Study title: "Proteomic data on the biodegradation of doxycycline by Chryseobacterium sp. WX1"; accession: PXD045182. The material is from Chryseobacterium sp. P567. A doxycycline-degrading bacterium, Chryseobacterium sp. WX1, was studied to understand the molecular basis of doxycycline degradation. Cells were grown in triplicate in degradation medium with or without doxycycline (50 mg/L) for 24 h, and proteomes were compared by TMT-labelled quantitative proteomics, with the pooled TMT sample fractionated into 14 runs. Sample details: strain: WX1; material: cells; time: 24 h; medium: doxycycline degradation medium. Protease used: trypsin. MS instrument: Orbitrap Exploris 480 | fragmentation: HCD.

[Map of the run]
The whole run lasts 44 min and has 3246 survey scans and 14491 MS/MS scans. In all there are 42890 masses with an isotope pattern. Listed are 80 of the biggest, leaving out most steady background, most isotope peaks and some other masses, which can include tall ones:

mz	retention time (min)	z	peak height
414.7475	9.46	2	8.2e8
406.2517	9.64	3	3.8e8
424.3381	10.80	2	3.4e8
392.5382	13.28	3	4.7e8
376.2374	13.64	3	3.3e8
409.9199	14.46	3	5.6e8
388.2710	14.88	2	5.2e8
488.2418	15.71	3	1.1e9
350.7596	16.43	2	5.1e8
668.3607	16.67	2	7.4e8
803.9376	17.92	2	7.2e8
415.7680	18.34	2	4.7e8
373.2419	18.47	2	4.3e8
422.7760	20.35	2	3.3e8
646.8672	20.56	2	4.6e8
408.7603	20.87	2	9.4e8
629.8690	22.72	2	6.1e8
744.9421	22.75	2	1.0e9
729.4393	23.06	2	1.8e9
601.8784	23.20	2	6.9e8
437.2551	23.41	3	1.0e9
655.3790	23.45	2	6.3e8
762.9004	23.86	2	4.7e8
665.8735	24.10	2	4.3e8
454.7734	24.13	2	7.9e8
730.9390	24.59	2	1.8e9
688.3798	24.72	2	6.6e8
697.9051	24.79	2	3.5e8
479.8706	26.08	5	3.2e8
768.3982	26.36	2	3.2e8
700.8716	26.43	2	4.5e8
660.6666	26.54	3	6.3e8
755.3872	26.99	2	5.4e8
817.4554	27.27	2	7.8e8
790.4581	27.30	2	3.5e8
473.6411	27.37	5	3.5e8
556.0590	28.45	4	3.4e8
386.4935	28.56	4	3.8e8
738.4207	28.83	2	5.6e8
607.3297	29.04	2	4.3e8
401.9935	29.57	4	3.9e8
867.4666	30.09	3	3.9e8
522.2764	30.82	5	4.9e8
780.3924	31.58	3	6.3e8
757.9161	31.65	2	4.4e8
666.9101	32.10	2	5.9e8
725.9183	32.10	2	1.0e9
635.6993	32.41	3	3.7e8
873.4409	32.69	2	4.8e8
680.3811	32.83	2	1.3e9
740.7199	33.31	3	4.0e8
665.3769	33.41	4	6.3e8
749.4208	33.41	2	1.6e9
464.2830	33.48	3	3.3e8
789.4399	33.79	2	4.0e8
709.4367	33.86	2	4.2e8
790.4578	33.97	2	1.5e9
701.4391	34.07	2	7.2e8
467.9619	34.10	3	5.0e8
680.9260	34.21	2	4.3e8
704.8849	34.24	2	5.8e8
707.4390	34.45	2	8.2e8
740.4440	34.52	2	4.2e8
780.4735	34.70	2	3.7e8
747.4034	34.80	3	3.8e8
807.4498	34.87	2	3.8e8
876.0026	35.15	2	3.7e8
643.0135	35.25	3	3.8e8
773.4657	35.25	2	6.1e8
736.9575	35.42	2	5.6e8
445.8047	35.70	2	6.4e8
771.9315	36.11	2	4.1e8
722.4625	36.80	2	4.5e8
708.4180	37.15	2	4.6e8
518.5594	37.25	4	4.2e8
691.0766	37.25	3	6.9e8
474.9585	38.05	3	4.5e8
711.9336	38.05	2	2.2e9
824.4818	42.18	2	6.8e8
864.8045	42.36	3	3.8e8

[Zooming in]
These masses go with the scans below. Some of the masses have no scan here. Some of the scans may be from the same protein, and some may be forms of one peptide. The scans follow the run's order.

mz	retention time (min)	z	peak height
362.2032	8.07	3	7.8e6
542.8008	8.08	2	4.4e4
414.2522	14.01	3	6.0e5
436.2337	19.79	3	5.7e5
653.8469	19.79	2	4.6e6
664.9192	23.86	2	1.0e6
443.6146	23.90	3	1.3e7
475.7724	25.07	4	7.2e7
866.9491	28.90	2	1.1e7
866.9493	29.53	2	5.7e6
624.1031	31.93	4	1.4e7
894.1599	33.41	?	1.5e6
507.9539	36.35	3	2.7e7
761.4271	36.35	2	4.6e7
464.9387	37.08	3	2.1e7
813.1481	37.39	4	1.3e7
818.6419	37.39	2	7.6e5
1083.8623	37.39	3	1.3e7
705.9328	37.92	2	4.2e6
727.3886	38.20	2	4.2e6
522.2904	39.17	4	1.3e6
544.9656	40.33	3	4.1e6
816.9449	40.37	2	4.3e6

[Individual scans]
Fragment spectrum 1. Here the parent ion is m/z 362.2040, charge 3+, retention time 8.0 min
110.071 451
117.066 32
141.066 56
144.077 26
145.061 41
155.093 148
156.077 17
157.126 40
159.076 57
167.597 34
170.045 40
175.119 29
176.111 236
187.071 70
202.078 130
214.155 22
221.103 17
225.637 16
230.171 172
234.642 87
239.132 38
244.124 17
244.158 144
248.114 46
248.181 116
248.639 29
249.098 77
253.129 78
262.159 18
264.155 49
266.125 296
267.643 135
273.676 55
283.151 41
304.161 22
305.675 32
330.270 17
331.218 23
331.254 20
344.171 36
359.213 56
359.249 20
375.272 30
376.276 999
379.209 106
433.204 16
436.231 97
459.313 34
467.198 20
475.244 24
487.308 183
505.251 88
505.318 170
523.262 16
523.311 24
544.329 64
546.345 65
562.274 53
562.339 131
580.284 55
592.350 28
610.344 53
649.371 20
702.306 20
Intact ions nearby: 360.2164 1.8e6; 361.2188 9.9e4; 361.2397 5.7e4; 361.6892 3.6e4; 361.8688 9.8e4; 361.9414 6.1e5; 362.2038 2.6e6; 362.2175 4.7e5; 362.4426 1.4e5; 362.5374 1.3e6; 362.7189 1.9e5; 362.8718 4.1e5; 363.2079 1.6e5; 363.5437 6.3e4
Annotation: 376.276 y1+; 110.071 imm H; 266.125 b2+; 487.308 y2-H2O+; 230.171 whole tag; 505.318 y2+; 244.158 y2-H2O++; 562.339 y3+; 379.209 b3+; 436.231 b4+; 505.251 b5-H2O+; 253.129 b5-H2O++; 249.098 b2-NH3+; 187.071 int GE; 544.329 y3-H2O+; 159.076 int GE-CO; 580.284 b6+; 562.274 b6-H2O+; 248.114 b2-H2O+; 145.061 int GS; 117.066 int GS-CO; 649.371 y4+; 359.249 y1-NH3+; 523.262 b5+
Proposed sequence: HQIGSGEK(+229.16)
Confidence in the match: 99%

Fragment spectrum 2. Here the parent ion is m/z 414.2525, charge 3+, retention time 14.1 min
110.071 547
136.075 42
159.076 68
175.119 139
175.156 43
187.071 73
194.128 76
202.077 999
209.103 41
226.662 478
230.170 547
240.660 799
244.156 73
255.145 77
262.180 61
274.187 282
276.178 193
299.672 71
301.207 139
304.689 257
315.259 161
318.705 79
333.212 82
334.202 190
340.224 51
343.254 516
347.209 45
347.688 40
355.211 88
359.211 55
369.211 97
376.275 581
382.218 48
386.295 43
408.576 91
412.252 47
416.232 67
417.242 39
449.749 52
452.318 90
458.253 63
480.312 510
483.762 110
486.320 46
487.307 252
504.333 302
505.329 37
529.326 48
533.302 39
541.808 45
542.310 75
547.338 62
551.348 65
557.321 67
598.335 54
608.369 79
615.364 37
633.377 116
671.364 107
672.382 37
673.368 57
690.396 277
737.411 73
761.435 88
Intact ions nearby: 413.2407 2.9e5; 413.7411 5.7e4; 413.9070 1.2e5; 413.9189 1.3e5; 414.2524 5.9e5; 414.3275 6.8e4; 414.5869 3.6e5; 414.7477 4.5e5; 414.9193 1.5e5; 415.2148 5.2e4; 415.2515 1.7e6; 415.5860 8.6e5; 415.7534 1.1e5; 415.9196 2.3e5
Annotation: 240.660 b2++; 376.275 y1+; 110.071 imm H; 230.170 whole tag; 343.254 b1+; 480.312 b2+; 504.333 y2+; 690.396 y4+; 304.689 b4++; 487.307 y2-NH3+; 276.178 b3++; 315.259 a1+; 633.377 y3+; 369.211 b5++; 408.576 p-NH3+++; 452.318 a2+; 761.435 y5+; 608.369 b4+; 737.411 b5+; 187.071 int GE; 244.156 y2-NH3++; 159.076 int GE-CO; 551.348 b3+; 673.368 y4-NH3+; 449.749 y6++; 486.320 y2-H2O+; 209.103 int HA; 672.382 y4-H2O+; 615.364 y3-H2O+
Proposed sequence: (+229.16)-IHAGEQK(+229.16)
Confidence in the match: 99%

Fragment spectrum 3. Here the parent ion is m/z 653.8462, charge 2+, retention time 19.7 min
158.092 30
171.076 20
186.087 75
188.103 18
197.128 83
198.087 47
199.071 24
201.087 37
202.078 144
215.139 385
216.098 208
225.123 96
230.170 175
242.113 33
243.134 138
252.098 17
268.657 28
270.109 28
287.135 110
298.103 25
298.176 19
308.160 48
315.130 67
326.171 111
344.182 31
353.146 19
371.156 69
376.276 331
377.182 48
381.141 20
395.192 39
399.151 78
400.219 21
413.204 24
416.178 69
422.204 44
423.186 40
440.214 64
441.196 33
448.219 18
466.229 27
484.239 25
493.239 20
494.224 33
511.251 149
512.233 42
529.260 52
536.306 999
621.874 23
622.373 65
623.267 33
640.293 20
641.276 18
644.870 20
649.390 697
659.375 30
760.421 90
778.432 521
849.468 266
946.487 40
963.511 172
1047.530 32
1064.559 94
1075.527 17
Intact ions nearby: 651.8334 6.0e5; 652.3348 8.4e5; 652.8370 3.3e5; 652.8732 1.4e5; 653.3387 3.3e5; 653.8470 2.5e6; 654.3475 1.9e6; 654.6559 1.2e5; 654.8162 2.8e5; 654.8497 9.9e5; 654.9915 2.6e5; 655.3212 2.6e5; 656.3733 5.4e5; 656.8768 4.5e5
Annotation: 536.306 y2+; 649.390 y3+; 778.432 y4+; 215.139 a2+; 376.276 y1+; 849.468 y5+; 216.098 int TN; 230.170 whole tag; 963.511 y6+; 511.251 b5-H2O+; 243.134 b2+; 326.171 b3-H2O+; 287.135 int TNA; 225.123 b2-H2O+; 1064.559 y7+; 760.421 y4-H2O+; 186.087 int NA; 416.178 int TNAE; 315.130 int NAE; 440.214 b4-H2O+; 529.260 b5+; 198.087 int TN-H2O; 512.233 b5-NH3+; 946.487 y6-NH3+; 201.087 int AE; 441.196 b4-NH3+; 1047.530 y7-NH3+; 344.182 b3+; 158.092 int NA-CO; 400.219 int LTNA; 640.293 b6-H2O+; 188.103 int TN-CO; 641.276 b6-NH3+
Proposed sequence: ELTNAEIC(+57.02)K(+229.16)
Confidence in the match: 99%

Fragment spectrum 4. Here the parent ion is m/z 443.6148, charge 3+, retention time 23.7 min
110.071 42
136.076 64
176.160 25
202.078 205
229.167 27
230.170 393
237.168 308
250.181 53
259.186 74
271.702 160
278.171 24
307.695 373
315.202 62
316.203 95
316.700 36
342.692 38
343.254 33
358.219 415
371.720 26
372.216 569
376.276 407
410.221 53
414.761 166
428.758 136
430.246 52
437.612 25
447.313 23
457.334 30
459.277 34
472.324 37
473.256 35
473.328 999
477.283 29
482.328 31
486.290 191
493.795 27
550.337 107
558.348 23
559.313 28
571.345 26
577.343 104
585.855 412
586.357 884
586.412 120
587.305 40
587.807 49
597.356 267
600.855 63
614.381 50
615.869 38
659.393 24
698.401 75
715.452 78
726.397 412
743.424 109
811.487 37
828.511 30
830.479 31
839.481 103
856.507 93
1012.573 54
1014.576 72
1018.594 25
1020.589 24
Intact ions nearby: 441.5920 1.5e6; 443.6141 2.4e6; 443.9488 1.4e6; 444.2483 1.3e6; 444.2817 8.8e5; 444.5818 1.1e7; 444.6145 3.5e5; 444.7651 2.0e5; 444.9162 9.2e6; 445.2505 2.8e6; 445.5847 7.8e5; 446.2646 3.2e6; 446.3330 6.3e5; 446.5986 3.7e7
Annotation: 473.328 y2+; 372.216 b4++; 726.397 b4-NH3+; 376.276 y1+; 230.170 whole tag; 307.695 b3++; 237.168 y2++; 597.356 b3-NH3+; 428.758 b5++; 586.412 y3+; 743.424 b4+; 839.481 b5-NH3+; 856.507 b5+; 715.452 y4+; 250.181 b2++; 614.381 b3+; 343.254 b1+; 830.479 y5+; 482.328 b2-NH3+; 828.511 a5+; 477.283 b6++; 493.795 y6++; 437.612 p-H2O+++
Proposed sequence: (+229.16)-LRDELPK(+229.16)
Confidence in the match: 99%

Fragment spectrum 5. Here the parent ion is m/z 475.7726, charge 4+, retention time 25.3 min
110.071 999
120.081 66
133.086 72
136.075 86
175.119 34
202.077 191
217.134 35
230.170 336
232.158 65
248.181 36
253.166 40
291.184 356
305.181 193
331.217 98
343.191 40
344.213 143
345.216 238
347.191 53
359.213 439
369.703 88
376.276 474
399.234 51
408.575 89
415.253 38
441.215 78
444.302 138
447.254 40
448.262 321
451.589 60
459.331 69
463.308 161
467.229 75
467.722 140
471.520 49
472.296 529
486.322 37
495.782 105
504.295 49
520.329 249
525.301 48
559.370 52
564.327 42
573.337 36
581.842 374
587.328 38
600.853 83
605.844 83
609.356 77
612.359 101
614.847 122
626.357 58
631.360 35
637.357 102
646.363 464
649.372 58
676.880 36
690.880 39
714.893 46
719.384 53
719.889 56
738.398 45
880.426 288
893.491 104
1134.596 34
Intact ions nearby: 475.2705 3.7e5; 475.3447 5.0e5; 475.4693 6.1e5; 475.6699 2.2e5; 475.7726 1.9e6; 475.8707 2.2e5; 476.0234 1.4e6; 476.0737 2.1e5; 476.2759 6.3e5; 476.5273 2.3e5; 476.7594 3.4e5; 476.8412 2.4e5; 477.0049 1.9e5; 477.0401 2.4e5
Annotation: 110.071 imm H; 472.296 b2+; 376.276 y1+; 646.363 y9++; 359.213 b1+; 581.842 y8++; 230.170 whole tag; 520.329 y3+; 305.181 b3++; 463.308 y2+; 444.302 a2+; 495.782 b6-NH3++; 893.491 y6+; 637.357 y9-H2O++; 331.217 a1+; 369.703 b4++; 609.356 b3+; 120.081 imm F; 232.158 y2++; 649.372 y4+; 626.357 b8++; 719.889 b10++ M+1; 719.384 b10++; 399.234 int EIR; 471.520 p-NH3++++; 504.295 b6++; 525.301 y7++; 714.893 y10++; 738.398 b4+; 447.254 y6++; 690.880 b9++; 631.360 y4-H2O+
Proposed sequence: (+229.16)-ELHEIRPFEGSK(+229.16)
Confidence in the match: 99%

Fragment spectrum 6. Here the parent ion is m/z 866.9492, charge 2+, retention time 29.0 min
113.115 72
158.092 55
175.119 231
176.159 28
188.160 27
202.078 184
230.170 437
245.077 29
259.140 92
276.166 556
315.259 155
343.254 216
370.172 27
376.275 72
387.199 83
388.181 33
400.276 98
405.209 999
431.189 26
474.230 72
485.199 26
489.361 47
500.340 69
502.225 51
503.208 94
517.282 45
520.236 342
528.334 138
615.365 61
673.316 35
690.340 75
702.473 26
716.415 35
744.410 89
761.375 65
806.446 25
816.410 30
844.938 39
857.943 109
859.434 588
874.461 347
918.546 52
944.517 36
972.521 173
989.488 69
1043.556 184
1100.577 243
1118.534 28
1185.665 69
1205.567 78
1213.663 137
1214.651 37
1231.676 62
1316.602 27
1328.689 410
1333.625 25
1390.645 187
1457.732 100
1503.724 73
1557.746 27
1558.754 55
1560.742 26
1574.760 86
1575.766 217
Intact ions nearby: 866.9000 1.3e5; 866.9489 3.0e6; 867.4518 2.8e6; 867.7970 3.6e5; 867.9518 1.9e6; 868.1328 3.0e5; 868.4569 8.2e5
Annotation: 405.209 y3+; 859.434 b6+; 276.166 y2+; 230.170 whole tag; 1328.689 b11+; 874.461 y8+; 520.236 y4+; 1100.577 b9+; 175.119 y1+; 343.254 b1+; 1390.645 y13+; 1043.556 b8+; 972.521 b7+; 315.259 a1+; 528.334 b3+; 1213.663 b10+; 857.943 p-H2O++; 1457.732 b12+; 400.276 b2+; 503.208 y4-NH3+; 259.140 y2-NH3+; 744.410 b5+; 387.199 y3-H2O+; 1205.567 y11+; 690.340 y6+; 500.340 a3+; 989.488 y9+; 1185.665 a10+; 761.375 y7+; 615.365 b4+; 158.092 y1-NH3+; 502.225 y4-H2O+; 673.316 y6-NH3+; 716.415 a5+; 388.181 y3-NH3+; 245.077 int ED; 1118.534 y10+; 1316.602 y12-NH3+; 1333.625 y12+
Proposed sequence: (+229.16)-LGQSEDLAGLN(+0.98)ETR
Confidence in the match: 99%

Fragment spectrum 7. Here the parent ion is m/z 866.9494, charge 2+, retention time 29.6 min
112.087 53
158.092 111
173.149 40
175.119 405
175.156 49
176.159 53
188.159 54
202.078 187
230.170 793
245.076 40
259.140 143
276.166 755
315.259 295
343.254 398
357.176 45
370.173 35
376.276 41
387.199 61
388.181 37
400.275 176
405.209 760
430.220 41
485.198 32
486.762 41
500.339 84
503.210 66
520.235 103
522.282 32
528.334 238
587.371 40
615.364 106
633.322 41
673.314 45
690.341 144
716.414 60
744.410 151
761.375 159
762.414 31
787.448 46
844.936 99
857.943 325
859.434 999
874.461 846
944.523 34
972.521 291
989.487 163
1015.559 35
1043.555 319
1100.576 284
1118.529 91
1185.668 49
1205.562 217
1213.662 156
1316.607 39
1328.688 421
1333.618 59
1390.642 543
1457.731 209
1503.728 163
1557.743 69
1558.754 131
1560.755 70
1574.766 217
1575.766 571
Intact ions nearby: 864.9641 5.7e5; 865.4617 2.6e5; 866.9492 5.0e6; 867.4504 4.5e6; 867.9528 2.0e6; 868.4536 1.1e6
Same precursor as scan 6. Shared peaks include scan 6's y6+, y7+, y8+, y9+, y10+, y11+, y12+ and y13+.
Annotation: 859.434 b6+; 874.461 y8+; 230.170 whole tag; 405.209 y3+; 276.166 y2+; 1390.642 y13+; 1328.688 b11+; 175.119 y1+; 343.254 b1+; 857.943 p-H2O++; 1043.555 b8+; 315.259 a1+; 972.521 b7+; 1100.576 b9+; 528.334 b3+; 1205.562 y11+; 1457.731 b12+; 400.275 b2+; 989.487 y9+; 761.375 y7+; 1213.662 b10+; 744.410 b5+; 690.341 y6+; 259.140 y2-NH3+; 158.092 y1-NH3+; 615.364 b4+; 520.235 y4+; 1118.529 y10+; 500.339 a3+; 503.210 y4-NH3+; 387.199 y3-H2O+; 716.414 a5+; 1333.618 y12+; 112.087 imm R-NH3; 1185.668 a10+; 673.314 y6-NH3+; 357.176 int DLAG; 633.322 y5+; 245.076 int ED; 587.371 a4+; 388.181 y3-NH3+; 1015.559 a8+; 944.523 a7+
Proposed sequence: (+229.16)-LGQSEDLAGLN(+0.98)ETR
Confidence in the match: 99%

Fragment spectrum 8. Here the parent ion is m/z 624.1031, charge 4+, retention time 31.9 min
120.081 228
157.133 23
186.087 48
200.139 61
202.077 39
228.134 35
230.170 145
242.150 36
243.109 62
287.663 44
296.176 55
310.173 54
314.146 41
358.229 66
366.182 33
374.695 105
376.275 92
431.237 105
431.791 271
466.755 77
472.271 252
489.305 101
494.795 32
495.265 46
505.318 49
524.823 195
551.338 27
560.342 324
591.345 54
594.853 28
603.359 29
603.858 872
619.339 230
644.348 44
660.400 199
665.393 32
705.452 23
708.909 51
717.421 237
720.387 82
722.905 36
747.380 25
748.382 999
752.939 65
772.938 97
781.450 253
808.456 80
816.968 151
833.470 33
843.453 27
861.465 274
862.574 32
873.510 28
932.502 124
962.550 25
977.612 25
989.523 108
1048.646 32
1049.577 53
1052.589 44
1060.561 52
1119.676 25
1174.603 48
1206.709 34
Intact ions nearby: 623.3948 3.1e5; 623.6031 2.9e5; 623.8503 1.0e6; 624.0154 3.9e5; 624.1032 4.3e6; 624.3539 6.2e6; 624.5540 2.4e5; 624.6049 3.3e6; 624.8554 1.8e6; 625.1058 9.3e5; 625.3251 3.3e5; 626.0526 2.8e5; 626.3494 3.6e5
Annotation: 748.382 b4+; 603.858 y7++; 560.342 y6++; 861.465 b5+; 431.791 y3++; 781.450 y11++; 472.271 b2+; 717.421 y9++; 619.339 b3+; 120.081 imm F; 660.400 y8++; 524.823 y5++; 816.968 y12++; 230.170 whole tag; 932.502 b6+; 989.523 b7+; 489.305 y4++; 772.938 y11-NH3++; 376.275 y1+; 720.387 a4+; 808.456 y12-NH3++; 358.229 b1+; 752.939 y10++; 243.109 int GAN; 200.139 int NL-CO; 591.345 a3+; 1060.561 b8+; 708.909 y9-NH3++; 505.318 y2+; 186.087 int AN; 1174.603 b9+; 314.146 int AGAN; 242.150 int IAG; 228.134 int NL; 1206.709 y7+; 833.470 a5+; 862.574 y3+; 1048.646 y5+; 594.853 y7-H2O++; 873.510 y13++; 843.453 b5-H2O+; 551.338 y6-H2O++; 1119.676 y6+
Proposed sequence: (+229.16)-QNFEIAGANLSAADK(+229.16)EK(+229.16)
Confidence in the match: 99%

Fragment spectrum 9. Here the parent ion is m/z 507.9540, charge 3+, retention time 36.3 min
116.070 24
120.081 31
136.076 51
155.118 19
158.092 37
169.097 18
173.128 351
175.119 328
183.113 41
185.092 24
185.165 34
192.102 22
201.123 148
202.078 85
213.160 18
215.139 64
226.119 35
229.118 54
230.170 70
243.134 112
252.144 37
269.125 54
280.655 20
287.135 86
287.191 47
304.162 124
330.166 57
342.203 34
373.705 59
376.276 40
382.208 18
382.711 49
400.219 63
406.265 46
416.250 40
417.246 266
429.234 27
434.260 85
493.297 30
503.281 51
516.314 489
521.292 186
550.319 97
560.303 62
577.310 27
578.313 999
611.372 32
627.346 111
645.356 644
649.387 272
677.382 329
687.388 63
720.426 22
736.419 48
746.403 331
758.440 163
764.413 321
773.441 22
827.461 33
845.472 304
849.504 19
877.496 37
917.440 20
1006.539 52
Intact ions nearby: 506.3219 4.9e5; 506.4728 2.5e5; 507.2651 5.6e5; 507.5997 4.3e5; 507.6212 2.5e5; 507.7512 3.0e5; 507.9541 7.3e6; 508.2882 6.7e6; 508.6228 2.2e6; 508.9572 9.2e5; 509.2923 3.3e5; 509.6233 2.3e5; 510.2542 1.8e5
Annotation: 578.313 b4+; 645.356 y5+; 516.314 y4+; 173.128 int SL-CO; 746.403 b6-H2O+; 677.382 b5+; 175.119 y1+; 764.413 b6+; 845.472 y7+; 649.387 a5+; 417.246 y3+; 521.292 b3+; 758.440 y6+; 201.123 int SL; 304.162 y2+; 243.134 int LE; 627.346 y5-H2O+; 550.319 a4+; 287.135 y2-NH3+; 434.260 b2+; 230.170 whole tag; 215.139 int LE-CO; 400.219 y3-NH3+; 560.303 b4-H2O+; 330.166 int SLE; 229.118 int EV; 1006.539 b8+; 503.281 b3-H2O+; 736.419 a6+; 287.191 b1+; 406.265 a2+; 183.113 int SL-H2O; 416.250 b2-H2O+; 158.092 y1-NH3+; 877.496 b7+; 185.165 int VI-CO; 342.203 int LEV; 827.461 y7-H2O+; 120.081 imm F; 493.297 a3+; 429.234 int VSLE; 849.504 a7+; 213.160 int VI
Proposed sequence: (+229.16)-GFSGVSLEVIER
Confidence in the match: 99%

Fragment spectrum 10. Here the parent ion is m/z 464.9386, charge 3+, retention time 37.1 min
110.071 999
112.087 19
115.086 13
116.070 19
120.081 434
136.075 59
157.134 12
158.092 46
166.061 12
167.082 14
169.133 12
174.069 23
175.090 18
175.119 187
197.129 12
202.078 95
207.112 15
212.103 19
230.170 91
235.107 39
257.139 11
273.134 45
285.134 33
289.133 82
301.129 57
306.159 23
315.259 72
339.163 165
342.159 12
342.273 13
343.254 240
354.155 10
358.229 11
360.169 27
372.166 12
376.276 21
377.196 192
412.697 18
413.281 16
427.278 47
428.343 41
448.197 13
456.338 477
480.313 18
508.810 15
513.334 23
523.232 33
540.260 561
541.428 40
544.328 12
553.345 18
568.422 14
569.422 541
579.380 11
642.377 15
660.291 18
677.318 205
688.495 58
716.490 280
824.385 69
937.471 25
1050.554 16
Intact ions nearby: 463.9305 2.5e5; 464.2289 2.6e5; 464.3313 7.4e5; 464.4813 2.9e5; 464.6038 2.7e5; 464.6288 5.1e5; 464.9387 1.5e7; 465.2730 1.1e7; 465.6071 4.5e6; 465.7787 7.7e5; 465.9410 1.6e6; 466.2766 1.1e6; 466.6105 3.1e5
Annotation: 110.071 imm H; 540.260 y4+; 569.422 b3+; 456.338 b2+; 120.081 imm F; 716.490 b4+; 343.254 b1+; 677.318 y5+; 377.196 y3+; 175.119 y1+; 339.163 y5++; 230.170 whole tag; 289.133 y2-NH3+; 315.259 a1+; 824.385 y6+; 136.075 imm Y; 688.495 a4+; 301.129 int HY; 427.278 b5++; 158.092 y1-NH3+; 273.134 int HY-CO; 428.343 a2+; 541.428 a3+; 235.107 int YA; 523.232 y4-NH3+; 285.134 int FH; 360.169 y3-NH3+; 937.471 y7+; 306.159 y2+; 112.087 imm R-NH3; 660.291 y5-NH3+; 412.697 y6++; 1050.554 y8+; 207.112 int YA-CO; 508.810 b6++; 448.197 int FHY; 544.328 b7++; 372.166 int HYA; 257.139 int FH-CO
Proposed sequence: (+229.16)-IILFHYAMR
Confidence in the match: 99%

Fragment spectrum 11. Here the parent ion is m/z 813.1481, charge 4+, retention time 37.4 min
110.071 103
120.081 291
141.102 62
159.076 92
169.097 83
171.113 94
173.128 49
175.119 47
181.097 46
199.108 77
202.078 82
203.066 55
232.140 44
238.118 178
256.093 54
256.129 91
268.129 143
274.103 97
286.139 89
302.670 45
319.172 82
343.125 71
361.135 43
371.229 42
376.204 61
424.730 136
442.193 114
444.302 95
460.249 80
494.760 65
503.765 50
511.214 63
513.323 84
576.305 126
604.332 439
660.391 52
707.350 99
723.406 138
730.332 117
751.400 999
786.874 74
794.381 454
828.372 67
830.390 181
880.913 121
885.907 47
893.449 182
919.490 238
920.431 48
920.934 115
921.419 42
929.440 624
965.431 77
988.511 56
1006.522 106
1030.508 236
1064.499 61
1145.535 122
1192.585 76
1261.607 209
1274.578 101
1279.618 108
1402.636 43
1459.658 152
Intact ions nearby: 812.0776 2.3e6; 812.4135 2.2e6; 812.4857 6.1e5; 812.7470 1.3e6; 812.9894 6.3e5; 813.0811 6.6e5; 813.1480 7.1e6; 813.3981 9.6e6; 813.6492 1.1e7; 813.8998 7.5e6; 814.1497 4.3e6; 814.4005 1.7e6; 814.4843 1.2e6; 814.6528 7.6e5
Annotation: 751.400 b4+; 929.440 y18++; 794.381 y8+; 604.332 b3+; 120.081 imm F; 919.490 b6+; 1030.508 y10+; 1261.607 b10-H2O+; 893.449 y9+; 830.390 y16++; 238.118 int PAS-H2O; 1459.658 y14+; 268.129 int PTS-H2O; 723.406 a4+; 576.305 y6+; 1145.535 y11+; 880.913 y17++; 730.332 y14++; 920.934 y18-NH3++; 442.193 int PASAD; 1279.618 b10+; 1006.522 b7+; 110.071 imm H; 1274.578 y12+; 707.350 y7+; 274.103 int SAD; 444.302 b2+; 171.113 int LG; 159.076 int AS; 256.129 int PAS; 286.139 int PTS; 169.097 int PA; 319.172 y3+; 199.108 int PT; 1192.585 b9+; 786.874 y15++; 141.102 int PA-CO; 988.511 b7-H2O+; 203.066 int DS; 256.093 int SAD-H2O; 920.431 y18-H2O++; 175.119 y1+; 181.097 int PT-H2O; 232.140 y2+; 361.135 int SADS; 1402.636 y13+
Proposed sequence: (+229.16)-TLC(+57.02)FPASADSIPTSLGQEDHVSMGSISGR
Confidence in the match: 99%

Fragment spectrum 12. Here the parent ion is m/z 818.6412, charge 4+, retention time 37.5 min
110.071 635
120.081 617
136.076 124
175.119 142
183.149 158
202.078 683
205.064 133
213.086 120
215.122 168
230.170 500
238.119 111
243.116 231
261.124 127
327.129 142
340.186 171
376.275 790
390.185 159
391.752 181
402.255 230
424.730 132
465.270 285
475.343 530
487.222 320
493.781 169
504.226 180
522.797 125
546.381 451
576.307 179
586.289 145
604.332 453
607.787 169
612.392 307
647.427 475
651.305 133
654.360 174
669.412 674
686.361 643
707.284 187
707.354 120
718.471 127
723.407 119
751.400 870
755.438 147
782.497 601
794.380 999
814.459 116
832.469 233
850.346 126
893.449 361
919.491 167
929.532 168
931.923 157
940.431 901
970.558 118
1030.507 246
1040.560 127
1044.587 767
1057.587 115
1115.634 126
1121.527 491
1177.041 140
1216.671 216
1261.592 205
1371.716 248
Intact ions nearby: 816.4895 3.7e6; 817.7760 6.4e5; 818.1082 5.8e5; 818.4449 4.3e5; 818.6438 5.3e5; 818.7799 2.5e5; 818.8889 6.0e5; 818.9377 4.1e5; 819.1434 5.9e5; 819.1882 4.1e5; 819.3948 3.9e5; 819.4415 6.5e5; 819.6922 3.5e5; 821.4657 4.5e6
Annotation: 794.380 y8+; 751.400 b4+; 110.071 imm H; 120.081 imm F; 230.170 whole tag; 604.332 b3+; 893.449 y9+; 487.222 y14+++; 1030.507 y10+; 576.307 y6+; 919.491 b6+; 175.119 y1+; 1177.041 y23++; 707.354 y7+; 723.407 a4+
Proposed sequence: (+229.16)-TLC(+57.02)FPASADSIPTSLGQEDHVSMGSISGR with a sodium ion in place of a proton (+21.982 Da); the site is not settled
Confidence in the match: 40%

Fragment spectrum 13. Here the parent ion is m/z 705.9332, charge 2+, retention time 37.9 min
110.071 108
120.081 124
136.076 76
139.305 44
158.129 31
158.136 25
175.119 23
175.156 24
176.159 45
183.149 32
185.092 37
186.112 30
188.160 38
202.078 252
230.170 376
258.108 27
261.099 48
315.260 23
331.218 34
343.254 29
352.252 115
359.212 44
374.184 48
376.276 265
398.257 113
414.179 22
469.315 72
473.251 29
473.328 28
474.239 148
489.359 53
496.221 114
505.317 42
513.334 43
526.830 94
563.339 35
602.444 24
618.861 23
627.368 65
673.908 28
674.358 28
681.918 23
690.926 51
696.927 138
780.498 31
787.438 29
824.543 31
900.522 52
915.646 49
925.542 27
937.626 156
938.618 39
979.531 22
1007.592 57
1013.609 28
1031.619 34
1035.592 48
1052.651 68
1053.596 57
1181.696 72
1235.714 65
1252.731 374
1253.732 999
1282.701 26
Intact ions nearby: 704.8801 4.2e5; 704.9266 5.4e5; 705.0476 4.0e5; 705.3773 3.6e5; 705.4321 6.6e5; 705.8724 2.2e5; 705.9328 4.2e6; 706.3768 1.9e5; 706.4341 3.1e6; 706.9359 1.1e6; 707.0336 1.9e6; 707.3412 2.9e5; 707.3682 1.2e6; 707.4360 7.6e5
Annotation: none made
Proposed sequence: unassigned

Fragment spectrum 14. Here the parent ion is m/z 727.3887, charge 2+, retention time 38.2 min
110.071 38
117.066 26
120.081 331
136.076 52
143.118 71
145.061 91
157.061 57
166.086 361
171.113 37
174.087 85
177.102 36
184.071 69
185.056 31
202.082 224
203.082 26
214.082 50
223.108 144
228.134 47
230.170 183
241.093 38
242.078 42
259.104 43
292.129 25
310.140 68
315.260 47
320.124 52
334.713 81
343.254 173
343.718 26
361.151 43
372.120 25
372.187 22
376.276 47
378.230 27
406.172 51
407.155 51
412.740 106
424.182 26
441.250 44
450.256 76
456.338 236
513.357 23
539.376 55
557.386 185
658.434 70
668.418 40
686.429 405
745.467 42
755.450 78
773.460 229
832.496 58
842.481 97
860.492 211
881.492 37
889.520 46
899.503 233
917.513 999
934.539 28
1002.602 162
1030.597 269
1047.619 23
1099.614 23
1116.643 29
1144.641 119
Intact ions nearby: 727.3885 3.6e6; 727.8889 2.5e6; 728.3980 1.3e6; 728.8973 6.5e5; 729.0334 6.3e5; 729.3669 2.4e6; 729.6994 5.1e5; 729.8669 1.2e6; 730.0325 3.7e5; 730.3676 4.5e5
Annotation: 917.513 b7+; 686.429 b4+; 166.086 y1+; 120.081 imm F; 1030.597 b8+; 456.338 b2+; 899.503 b7-H2O+; 773.460 b5+; 202.082 int NS; 860.492 b6+; 557.386 b3+; 230.170 whole tag; 343.254 b1+; 1002.602 a8+; 223.108 y2+; 1144.641 b9+; 842.481 b6-H2O+; 145.061 int SG; 174.087 int NS-CO; 755.450 b5-H2O+; 143.118 int GL-CO; 658.434 a4+; 184.071 int NS-H2O; 310.140 y3+; 832.496 a6+; 539.376 b3-H2O+; 407.155 y4-NH3+; 406.172 y4-H2O+; 315.260 a1+; 228.134 int LN; 889.520 a7+; 259.104 int NSG; 745.467 a5+; 668.418 b4-H2O+; 241.093 int NSG-H2O; 171.113 int GL; 1116.643 a9+; 117.066 int SG-CO; 424.182 y4+; 292.129 y3-H2O+; 372.187 int SGLN
Proposed sequence: (+229.16)-LLTESSGLNSGF
Confidence in the match: 99%

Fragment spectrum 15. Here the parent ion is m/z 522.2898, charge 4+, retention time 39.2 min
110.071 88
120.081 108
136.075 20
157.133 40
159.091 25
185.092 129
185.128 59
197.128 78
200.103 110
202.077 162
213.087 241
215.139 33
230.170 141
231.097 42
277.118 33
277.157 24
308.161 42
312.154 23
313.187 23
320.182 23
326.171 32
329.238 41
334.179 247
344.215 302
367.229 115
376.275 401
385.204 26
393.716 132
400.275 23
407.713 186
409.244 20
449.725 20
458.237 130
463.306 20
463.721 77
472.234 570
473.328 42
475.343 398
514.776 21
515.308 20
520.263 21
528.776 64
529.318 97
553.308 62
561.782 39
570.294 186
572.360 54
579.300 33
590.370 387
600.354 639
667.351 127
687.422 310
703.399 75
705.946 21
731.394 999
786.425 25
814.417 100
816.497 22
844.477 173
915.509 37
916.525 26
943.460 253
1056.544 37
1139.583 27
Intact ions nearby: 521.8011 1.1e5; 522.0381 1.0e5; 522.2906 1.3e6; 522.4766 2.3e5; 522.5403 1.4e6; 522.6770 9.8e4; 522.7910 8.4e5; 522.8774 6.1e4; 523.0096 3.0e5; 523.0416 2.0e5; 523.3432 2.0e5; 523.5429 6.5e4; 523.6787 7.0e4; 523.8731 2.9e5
Annotation: 472.234 b5++; 376.275 y1+; 475.343 y2+; 590.370 y3+; 687.422 y4+; 344.215 y4++; 943.460 b5+; 334.179 b3++; 213.087 int PD; 570.294 b7-H2O++; 407.713 b4++; 230.170 whole tag; 185.092 int PD-CO; 667.351 b3+; 367.229 b1+; 120.081 imm F; 814.417 b4+; 110.071 imm H; 197.128 int IT-H2O; 463.721 b5-NH3++; 528.776 b6++; 553.308 b2+; 572.360 y3-H2O+; 231.097 int TE; 1056.544 b6+; 579.300 b7++; 277.118 int FE; 215.139 int IT; 326.171 int IPD; 1139.583 b7-H2O+; 786.425 a4+; 159.091 imm W; 277.157 b2++; 312.154 int PDV; 520.263 b6-NH3++
Proposed sequence: (+229.16)-HWNFEITEIPDVK(+229.16)
Confidence in the match: 99%

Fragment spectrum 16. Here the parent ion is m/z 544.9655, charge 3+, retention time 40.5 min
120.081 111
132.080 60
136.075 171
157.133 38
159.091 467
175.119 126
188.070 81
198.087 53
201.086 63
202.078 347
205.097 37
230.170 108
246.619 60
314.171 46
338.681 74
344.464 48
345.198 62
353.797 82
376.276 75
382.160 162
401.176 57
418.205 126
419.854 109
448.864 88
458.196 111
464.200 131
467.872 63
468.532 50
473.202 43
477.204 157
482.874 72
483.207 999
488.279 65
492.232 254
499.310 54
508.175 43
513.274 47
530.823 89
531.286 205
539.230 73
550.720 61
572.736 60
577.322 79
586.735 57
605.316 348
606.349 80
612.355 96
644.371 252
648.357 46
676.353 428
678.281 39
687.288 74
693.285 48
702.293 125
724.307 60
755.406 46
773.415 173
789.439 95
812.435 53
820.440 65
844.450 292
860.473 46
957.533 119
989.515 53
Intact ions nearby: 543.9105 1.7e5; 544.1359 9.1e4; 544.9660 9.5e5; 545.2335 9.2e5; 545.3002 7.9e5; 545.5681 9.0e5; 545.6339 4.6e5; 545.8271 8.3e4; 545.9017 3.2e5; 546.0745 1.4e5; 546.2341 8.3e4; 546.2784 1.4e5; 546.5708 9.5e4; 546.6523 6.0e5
Annotation: 676.353 b4+; 605.316 b3+; 844.450 y7+; 492.232 b2+; 644.371 y5+; 531.286 y4+; 773.415 y6+; 418.205 y3+; 175.119 y1+; 957.533 y8+; 230.170 whole tag; 612.355 b4-CH4SO+; 789.439 b5+; 577.322 a3+; 345.198 b1+; 401.176 y3-NH3+; 989.515 b7+; 513.274 y4-H2O+; 860.473 b6+; 648.357 a4+; 314.171 int IAE; 755.406 y6-H2O+
Proposed sequence: (+229.16)-DM(+15.99)LAIAELINER
Confidence in the match: 99%

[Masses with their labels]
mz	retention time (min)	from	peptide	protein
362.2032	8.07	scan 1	HQIGSGEK(+229.16)	Peptidase (A0AAJ1VPC7)
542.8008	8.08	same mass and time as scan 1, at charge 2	HQIGSGEK(+229.16)	Peptidase (A0AAJ1VPC7)
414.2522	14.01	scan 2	(+229.16)-IHAGEQK(+229.16)	C-type cytochrome (A0A411DRN9)
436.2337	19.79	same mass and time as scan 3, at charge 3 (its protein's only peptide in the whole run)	ELTNAEIC(+57.02)K(+229.16)	SPOR domain-containing protein (A0A411DRM5) (rests on one peptide)
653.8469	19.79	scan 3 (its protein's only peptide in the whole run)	ELTNAEIC(+57.02)K(+229.16)	SPOR domain-containing protein (A0A411DRM5) (rests on one peptide)
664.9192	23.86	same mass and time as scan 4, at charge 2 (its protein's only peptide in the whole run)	(+229.16)-LRDELPK(+229.16)	Glycosyltransferase (A0A411DR99) (rests on one peptide)
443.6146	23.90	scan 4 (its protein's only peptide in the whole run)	(+229.16)-LRDELPK(+229.16)	Glycosyltransferase (A0A411DR99) (rests on one peptide)
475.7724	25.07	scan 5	(+229.16)-ELHEIRPFEGSK(+229.16)	a variant or close relative of hutH
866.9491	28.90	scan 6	(+229.16)-LGQSEDLAGLN(+0.98)ETR	C-type cytochrome (A0A411DRN9)
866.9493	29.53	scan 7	(+229.16)-LGQSEDLAGLN(+0.98)ETR	C-type cytochrome (A0A411DRN9)
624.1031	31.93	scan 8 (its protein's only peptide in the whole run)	(+229.16)-QNFEIAGANLSAADK(+229.16)EK(+229.16)	M3 family peptidase (A0A411DPH5) (rests on one peptide)
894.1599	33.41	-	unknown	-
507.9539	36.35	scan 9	(+229.16)-GFSGVSLEVIER	hutH
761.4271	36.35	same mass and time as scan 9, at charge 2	(+229.16)-GFSGVSLEVIER	hutH
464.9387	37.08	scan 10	(+229.16)-IILFHYAMR	Metallophosphoesterase family protein (A0ABM8KAI7)
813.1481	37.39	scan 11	(+229.16)-TLC(+57.02)FPASADSIPTSLGQEDHVSMGSISGR	hutH
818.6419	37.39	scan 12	(+229.16)-TLC(+57.02)FPASADSIPTSLGQEDHVSMGSISGR, carrying a sodium ion in place of a proton (+21.982 Da) at an undetermined site (only a guess)	hutH, if the peptide is right
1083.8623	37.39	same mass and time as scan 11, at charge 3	(+229.16)-TLC(+57.02)FPASADSIPTSLGQEDHVSMGSISGR	hutH
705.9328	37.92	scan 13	unknown	-
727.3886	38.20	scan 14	(+229.16)-LLTESSGLNSGF	hutH
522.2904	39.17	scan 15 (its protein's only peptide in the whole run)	(+229.16)-HWNFEITEIPDVK(+229.16)	rlmH (rests on one peptide)
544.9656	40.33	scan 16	(+229.16)-DM(+15.99)LAIAELINER	hutH
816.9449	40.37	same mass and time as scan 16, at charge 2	(+229.16)-DM(+15.99)LAIAELINER	hutH

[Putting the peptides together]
- Scans 2, 6 and 7: 2 peptides of C-type cytochrome (EU348_18220, A0A411DRN9, Chryseobacterium indologenes). These scans cover residues 181-194 and 249-255 of its 452 residues.
- Scans 5, 9, 11, 14 and 16: 5 peptides of Histidine ammonia-lyase (hutH, A0A411DPB9, Chryseobacterium indologenes) or of its close relatives. Scan 12 may belong here too.